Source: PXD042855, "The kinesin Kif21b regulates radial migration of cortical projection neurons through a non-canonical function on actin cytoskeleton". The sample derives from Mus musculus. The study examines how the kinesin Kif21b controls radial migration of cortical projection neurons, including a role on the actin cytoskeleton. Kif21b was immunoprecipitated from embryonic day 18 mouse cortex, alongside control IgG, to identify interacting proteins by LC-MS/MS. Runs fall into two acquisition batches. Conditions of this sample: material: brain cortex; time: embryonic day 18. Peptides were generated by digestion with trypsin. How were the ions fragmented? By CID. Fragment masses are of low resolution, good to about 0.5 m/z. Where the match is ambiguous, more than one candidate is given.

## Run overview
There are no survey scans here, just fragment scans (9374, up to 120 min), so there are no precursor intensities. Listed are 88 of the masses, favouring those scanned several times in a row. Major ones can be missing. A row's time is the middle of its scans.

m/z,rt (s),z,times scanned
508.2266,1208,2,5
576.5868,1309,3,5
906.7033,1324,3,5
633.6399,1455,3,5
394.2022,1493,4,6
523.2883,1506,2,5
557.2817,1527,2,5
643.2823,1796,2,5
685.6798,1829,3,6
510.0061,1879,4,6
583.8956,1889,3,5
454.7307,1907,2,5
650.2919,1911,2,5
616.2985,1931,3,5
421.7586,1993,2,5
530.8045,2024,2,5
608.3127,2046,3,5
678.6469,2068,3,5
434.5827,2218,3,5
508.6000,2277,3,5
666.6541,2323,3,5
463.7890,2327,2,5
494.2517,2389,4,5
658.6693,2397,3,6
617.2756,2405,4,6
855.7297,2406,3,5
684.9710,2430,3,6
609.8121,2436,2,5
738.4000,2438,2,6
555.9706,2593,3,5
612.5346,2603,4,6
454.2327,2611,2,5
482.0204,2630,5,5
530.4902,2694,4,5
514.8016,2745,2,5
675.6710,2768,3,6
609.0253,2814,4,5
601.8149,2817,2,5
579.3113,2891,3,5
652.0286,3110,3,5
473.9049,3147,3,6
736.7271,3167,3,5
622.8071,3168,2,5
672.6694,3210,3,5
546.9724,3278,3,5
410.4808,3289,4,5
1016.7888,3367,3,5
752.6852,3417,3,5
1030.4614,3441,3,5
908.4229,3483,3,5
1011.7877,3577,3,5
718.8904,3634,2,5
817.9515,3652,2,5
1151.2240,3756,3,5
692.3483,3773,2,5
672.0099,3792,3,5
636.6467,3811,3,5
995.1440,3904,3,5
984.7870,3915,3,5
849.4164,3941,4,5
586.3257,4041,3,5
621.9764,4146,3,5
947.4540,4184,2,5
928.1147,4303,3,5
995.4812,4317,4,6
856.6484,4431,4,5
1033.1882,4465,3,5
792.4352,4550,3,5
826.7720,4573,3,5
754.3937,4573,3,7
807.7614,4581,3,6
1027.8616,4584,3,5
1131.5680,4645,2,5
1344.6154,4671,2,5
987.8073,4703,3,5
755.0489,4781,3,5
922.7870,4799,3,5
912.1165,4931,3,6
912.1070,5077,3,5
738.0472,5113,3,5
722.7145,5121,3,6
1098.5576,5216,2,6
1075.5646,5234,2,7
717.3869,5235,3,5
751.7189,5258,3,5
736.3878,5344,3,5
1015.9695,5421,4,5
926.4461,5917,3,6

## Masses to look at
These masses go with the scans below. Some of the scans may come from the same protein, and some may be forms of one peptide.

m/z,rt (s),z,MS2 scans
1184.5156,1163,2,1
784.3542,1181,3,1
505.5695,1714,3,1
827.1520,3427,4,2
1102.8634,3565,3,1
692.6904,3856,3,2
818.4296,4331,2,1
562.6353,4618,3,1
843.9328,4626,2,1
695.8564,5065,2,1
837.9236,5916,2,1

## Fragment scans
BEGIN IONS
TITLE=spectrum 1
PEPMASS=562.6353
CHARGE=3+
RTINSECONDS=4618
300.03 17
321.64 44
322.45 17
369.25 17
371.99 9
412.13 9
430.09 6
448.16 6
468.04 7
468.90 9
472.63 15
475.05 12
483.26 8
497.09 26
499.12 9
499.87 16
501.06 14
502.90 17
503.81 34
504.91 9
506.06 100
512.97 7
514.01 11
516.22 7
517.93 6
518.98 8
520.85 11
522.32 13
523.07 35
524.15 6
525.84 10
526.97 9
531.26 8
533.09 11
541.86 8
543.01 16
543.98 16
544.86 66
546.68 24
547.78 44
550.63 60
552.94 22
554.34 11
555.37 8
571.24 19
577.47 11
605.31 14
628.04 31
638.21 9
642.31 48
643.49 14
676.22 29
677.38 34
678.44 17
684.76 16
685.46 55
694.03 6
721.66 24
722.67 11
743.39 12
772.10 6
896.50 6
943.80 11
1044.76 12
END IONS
Annotated peaks: b2+ (300.03), y5++ (321.64), y8-H2O++ (448.16), y9++ (506.06), b9++ (523.07), b10++ (571.24), y5+ (642.31), y5+ 13C (643.49), b5+ (676.22), y12++ (694.03), y6+ (743.39), y8-NH3+ (896.50)
Call: LWNYVPGLTPC[Carbamidomethyl]LPR, fairly high

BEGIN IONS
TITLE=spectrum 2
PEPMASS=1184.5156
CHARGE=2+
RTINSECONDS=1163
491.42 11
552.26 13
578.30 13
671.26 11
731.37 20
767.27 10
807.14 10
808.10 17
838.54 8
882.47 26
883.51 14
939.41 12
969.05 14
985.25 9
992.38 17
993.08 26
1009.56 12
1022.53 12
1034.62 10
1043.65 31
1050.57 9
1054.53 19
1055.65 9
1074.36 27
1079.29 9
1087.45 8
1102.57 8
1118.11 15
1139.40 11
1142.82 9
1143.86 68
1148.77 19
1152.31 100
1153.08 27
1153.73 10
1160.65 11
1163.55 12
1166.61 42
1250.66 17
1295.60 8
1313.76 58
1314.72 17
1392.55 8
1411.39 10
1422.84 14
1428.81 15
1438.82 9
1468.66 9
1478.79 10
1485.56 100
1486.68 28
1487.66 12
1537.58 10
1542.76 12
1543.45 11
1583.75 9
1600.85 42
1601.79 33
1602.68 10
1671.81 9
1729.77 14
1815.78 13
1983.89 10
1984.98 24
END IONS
Annotated peaks: y5+ (491.42), b6+ (552.26), y6+ (578.30), b9+ (767.27), b10+ (882.47), b10+ 13C (883.51), b11+ (939.41), y10+ (1022.53), b12+ (1054.53), b12+ 13C (1055.65), y24++ (1148.77), y13-H2O+ (1295.60), y13+ (1313.76), y13+ 13C (1314.72), y14+ (1428.81), y15-NH3+ (1468.66), y15+ (1485.56), y15+ 13C (1486.68), b17-H2O+ (1542.76), y16-NH3+ (1583.75), y16+ (1600.85), y16+ 13C (1601.79), y17+ (1671.81), y19+ (1815.78), y21+ (1983.89)
Call: APNTPASGAN[Deamidated]GDGSM[Oxidation]SQTQSGSTVK at M+1, fairly high

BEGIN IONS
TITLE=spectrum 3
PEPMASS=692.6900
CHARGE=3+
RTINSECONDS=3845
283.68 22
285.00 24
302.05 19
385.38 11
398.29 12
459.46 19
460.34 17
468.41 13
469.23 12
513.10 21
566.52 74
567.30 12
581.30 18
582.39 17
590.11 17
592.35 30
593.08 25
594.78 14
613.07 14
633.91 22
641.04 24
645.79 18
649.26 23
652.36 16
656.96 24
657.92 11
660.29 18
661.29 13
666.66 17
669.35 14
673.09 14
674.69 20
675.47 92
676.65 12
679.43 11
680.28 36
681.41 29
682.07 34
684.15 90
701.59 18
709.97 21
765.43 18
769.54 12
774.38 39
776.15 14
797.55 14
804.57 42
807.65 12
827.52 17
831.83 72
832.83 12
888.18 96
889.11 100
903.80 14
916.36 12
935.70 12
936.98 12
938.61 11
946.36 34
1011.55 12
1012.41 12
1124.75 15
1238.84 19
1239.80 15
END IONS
Annotated peaks: y5++ (283.68), b2+ (302.05), y8++ (468.41), y5+ (566.52), y10++ (581.30), y15+++ (592.35), y11++ (645.79), y6+ (679.43), y12++ (709.97), y13++ (774.38), b13++ (804.57), y14++ (831.83), y15++ (888.18), y8+ (935.70)
Call: WDLDQQELIQQIPNAHK, high

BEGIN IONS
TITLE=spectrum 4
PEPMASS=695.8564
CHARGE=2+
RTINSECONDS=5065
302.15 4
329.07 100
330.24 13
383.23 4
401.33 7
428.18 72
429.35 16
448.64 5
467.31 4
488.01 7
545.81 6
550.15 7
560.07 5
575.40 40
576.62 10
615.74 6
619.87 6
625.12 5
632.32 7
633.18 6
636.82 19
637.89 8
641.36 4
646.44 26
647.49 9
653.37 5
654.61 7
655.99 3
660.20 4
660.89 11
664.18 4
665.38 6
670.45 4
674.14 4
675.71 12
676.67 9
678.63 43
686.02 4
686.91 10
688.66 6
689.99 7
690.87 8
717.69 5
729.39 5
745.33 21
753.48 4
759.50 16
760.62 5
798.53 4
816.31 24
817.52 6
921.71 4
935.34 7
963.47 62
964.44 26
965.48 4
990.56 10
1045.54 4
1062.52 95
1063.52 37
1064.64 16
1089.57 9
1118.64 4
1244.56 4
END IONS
Annotated peaks: b2+ (302.15), y3+ (329.07), b3-H2O+ (383.23), b3+ (401.33), y4+ (428.18), y4+ 13C (429.35), y5+ (575.40), b5+ (632.32), y6+ (646.44), y6+ 13C (647.49), precursor-H2O++ (686.91), b6+ (745.33), y7+ (759.50), y7+ 13C (760.62), b7+ (816.31), b8+ (963.47), b8+ 13C (964.44), y9+ (990.56), b9+ (1062.52), b9+ 13C (1063.52), y10+ (1089.57)
Call: DWVC[Carbamidomethyl]ALAFVPGR, high

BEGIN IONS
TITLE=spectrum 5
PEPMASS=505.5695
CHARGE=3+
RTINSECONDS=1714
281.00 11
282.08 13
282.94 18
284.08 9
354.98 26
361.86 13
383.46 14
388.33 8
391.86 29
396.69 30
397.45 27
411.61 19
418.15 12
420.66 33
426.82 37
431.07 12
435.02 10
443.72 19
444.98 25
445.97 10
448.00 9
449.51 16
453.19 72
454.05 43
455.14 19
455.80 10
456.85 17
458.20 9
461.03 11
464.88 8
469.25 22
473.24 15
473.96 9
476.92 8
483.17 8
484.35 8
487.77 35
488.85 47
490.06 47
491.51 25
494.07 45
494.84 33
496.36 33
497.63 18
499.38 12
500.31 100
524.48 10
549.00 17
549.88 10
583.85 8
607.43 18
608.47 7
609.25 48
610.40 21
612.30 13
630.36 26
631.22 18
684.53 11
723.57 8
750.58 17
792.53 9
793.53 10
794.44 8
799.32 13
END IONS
Annotated peaks: a3+ (282.08), b8++ (396.69), b9++ (453.19), b5+ (494.07), precursor-H2O+++ (499.38), b11++ (583.85), y5+ (609.25), y5+ 13C (610.40), b13++ (684.53)
Call: GHDSPINAIC[Carbamidomethyl]TNSK at M+1, fairly high

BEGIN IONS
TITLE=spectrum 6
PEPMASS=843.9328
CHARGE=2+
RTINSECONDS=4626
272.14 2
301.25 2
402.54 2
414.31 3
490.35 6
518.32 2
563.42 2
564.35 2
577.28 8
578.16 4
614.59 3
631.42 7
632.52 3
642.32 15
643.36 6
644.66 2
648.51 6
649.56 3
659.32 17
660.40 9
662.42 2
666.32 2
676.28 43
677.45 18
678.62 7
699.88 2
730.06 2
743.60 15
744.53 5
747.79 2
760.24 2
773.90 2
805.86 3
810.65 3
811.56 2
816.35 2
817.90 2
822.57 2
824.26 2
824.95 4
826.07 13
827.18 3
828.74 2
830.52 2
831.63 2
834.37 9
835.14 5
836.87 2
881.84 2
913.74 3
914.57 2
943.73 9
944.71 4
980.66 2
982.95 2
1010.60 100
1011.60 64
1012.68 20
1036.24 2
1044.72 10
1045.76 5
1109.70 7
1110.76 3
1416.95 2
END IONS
Annotated peaks: y5+ (642.32), y5+ 13C (643.36), b5-H2O+ (659.32), y6+ (743.60), y6+ 13C (744.53), y8+ (913.74), y8+ 13C (914.57), y9+ (1010.60), y9+ 13C (1011.60), y10+ (1109.70), y10+ 13C (1110.76)
Call: LWN[Deamidated]YVPGLTPC[Carbamidomethyl]LPR, low / LWNYVPGLTPC[Carbamidomethyl]LPR at M+1, low
The extra dalton could be deamidation or an isotope peak.

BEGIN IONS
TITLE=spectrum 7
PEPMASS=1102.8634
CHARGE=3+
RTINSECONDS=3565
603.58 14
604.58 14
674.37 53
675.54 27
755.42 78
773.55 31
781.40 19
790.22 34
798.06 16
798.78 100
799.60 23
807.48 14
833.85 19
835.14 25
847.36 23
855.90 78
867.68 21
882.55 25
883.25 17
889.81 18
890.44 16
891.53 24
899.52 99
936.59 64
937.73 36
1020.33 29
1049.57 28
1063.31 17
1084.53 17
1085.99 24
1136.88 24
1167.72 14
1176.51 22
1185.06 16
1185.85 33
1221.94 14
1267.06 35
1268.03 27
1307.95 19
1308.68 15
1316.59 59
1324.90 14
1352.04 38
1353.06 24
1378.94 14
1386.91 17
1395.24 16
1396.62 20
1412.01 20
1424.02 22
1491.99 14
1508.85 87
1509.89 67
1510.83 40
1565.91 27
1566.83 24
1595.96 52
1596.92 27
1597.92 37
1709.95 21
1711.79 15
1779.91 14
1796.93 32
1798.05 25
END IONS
Annotated peaks: y6+ (603.58), y7+ (674.37), y7+ 13C (675.54), y8+ (773.55), y16++ (798.78), b16++ (855.90), y18++ or b17-H2O++ (890.44), b17++ (899.52), y9+ (936.59), y9+ 13C (937.73), y10+ (1049.57), y21++ (1085.99), b23++ (1185.85), b24++ (1267.06), b25++ (1316.59), y13+ (1324.90), b26++ (1352.04), b27-H2O++ (1386.91), y14+ (1412.01), y15+ (1508.85), y15+ 13C (1509.89), y16+ (1595.96), y16+ 13C (1596.92), b15+ (1597.92), y18+ (1779.91)
Call: AITSAQGEHQINQ[Deamidated]M[Oxidation]ALSPSGSMLYVASGNAVR at M+1, fairly high

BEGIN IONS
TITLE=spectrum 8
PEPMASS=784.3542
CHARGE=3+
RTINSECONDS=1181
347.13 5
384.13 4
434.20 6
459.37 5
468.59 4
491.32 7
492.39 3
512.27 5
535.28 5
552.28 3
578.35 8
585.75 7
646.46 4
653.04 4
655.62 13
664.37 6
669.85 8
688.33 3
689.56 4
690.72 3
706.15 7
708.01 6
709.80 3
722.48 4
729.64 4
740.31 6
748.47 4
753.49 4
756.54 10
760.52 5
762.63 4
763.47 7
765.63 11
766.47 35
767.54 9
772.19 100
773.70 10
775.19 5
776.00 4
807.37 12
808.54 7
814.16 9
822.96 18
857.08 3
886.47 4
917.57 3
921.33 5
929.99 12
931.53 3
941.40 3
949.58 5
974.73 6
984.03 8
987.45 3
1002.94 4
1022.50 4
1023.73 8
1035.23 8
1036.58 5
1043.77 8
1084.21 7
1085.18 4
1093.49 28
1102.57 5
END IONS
Annotated peaks: y3+ (347.13), b4+ (384.13), y4+ (434.20), y5+ (491.32), y5+ 13C (492.39), b6-NH3+ (535.28), b6+ (552.28), y6+ (578.35), b17++ (772.19), y8+ (807.37), y8+ 13C (808.54), b18-H2O++ (814.16), b18++ (822.96), y21++ (984.03), y10+ (1022.50), b24-H2O++ or b13-NH3+ (1093.49)
Call: APNTPASGANGDGSMSQTQSGSTVK at M+1, fairly high

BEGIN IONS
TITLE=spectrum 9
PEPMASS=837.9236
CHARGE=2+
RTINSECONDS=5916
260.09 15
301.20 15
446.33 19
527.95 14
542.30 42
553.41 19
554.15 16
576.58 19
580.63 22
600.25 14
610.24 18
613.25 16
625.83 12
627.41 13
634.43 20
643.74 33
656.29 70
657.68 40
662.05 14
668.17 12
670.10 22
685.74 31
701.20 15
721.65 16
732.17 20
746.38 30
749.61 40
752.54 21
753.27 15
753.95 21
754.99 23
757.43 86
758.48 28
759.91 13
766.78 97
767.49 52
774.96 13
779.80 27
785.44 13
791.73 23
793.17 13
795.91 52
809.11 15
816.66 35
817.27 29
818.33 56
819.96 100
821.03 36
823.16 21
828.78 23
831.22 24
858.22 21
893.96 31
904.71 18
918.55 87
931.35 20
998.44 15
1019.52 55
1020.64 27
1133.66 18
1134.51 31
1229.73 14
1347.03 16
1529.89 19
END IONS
Annotated peaks: y2+ (260.09), a2+ (301.20), y4+ (446.33), b4+ (542.30), y6+ (656.29), b6-H2O+ (753.27), y7+ (757.43), y7+ 13C (758.48), y13++ (766.78), precursor-H2O++ (828.78), y8+ (904.71), b7+ (918.55), b8+ (1019.52), b8+ 13C (1020.64), y10+ (1133.66), b10+ (1229.73)
Call: [Carbamyl]-VWNVDNFTPIGEIK, fairly high

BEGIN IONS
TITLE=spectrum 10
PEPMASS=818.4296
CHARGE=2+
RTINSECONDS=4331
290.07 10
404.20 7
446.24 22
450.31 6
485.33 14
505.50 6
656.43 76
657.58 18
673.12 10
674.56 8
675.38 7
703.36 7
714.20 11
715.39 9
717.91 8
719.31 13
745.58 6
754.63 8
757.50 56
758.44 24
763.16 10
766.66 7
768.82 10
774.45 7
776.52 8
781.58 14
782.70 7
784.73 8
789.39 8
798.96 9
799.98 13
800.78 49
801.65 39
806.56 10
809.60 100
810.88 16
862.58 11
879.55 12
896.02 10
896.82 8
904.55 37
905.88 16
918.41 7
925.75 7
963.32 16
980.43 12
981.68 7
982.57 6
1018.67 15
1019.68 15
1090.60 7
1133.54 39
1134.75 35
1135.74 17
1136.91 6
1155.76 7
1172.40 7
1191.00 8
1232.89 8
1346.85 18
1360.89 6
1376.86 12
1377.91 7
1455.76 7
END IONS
Relative to scan 9, the neutral mass is about 38.99 Da lighter. Recurring here: that scan's y4+, y6+, y7+, y8+ and y10+. Moved by the same mass: scan 9's b7+ to 879.55, b8+ to 980.43.
Annotated peaks: b2+ (290.07), b3+ (404.20), y4+ (446.24), b4-H2O+ (485.33), y6+ (656.43), y6+ 13C (657.58), b6-H2O+ (714.20), y7+ (757.50), y7+ 13C (758.44), y13++ (768.82), precursor-H2O++ (809.60), b7+ (879.55), y8+ (904.55), b8-NH3+ (963.32), b8+ (980.43), y9+ (1018.67), y10+ (1133.54), y11+ (1232.89), y12+ (1346.85), b12+ (1376.86), b12+ 13C (1377.91)
Call: VW[Trp->Kynurenin]NVDNFTPIGEIK, fairly high

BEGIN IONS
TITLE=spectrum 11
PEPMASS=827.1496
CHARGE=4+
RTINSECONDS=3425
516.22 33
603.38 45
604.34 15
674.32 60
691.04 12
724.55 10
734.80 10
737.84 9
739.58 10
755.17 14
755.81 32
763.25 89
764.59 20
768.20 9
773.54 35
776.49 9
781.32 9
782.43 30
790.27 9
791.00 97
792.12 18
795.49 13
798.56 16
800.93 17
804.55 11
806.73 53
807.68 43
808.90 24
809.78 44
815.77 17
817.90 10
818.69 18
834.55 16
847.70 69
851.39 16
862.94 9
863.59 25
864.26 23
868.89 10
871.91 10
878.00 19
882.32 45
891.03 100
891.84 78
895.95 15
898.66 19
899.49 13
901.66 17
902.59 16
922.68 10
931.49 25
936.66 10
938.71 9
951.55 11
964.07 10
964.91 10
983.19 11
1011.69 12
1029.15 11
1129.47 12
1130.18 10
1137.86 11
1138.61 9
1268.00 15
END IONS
Annotated peaks: y5+ (516.22), y6+ (603.38), y6+ 13C (604.34), y7+ (674.32), b14++ (755.81), y8+ (773.54), b15++ (791.00), y16++ (806.73), b16++ (847.70), y17++ (862.94), b17++ (891.03), y18++ (898.66), y9+ (936.66), y19++ (964.07), b19++ (983.19), b20++ (1011.69)
Call: AITSAQGEHQINQMALSPSGSM[Oxidation]LYVASGNAVR at M+1, low / AITSAQ[Deamidated]GEHQINQMALSPSGSM[Oxidation]LYVASGNAVR, very low / AITSAQGEHQIN[Deamidated]QMALSPSGSM[Oxidation]LYVASGNAVR, very low / AITSAQGEHQ[Deamidated]INQMALSPSGSM[Oxidation]LYVASGNAVR, very low

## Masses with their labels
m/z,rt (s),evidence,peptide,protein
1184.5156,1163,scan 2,APNTPASGAN[Deamidated]GDGSM[Oxidation]SQTQSGSTVK at M+1,"Protease 1 (P15636) of Achromobacter lyticus, a contaminant"
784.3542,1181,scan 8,APNTPASGANGDGSMSQTQSGSTVK at M+1,"Protease 1 (P15636) of Achromobacter lyticus, a contaminant"
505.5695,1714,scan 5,GHDSPINAIC[Carbamidomethyl]TNSK at M+1,Kif21b
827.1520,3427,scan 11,AITSAQGEHQINQMALSPSGSM[Oxidation]LYVASGNAVR at M+1 (only a guess),"Kif21b, if the peptide is right"
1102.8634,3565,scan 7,AITSAQGEHQINQ[Deamidated]M[Oxidation]ALSPSGSMLYVASGNAVR at M+1,Kif21b
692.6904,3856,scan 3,WDLDQQELIQQIPNAHK,Kif21b
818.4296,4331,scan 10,VW[Trp->Kynurenin]NVDNFTPIGEIK,Kif21b
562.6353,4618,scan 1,LWNYVPGLTPC[Carbamidomethyl]LPR,Kif21b
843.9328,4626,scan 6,LWN[Deamidated]YVPGLTPC[Carbamidomethyl]LPR (uncertain),Kif21b
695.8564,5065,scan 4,DWVC[Carbamidomethyl]ALAFVPGR,Kif21b
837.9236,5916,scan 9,[Carbamyl]-VWNVDNFTPIGEIK,Kif21b

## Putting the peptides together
- Scans 1, 3, 4, 5, 6, 7, 9 and 10: 6 peptides of Kinesin-like protein KIF21B (Kif21b, Q9QXL1). These scans cover residues 1407-1438, 1531-1559, 1573-1600 and 1613-1626 of its 1668 residues. Scan 11 may belong here too.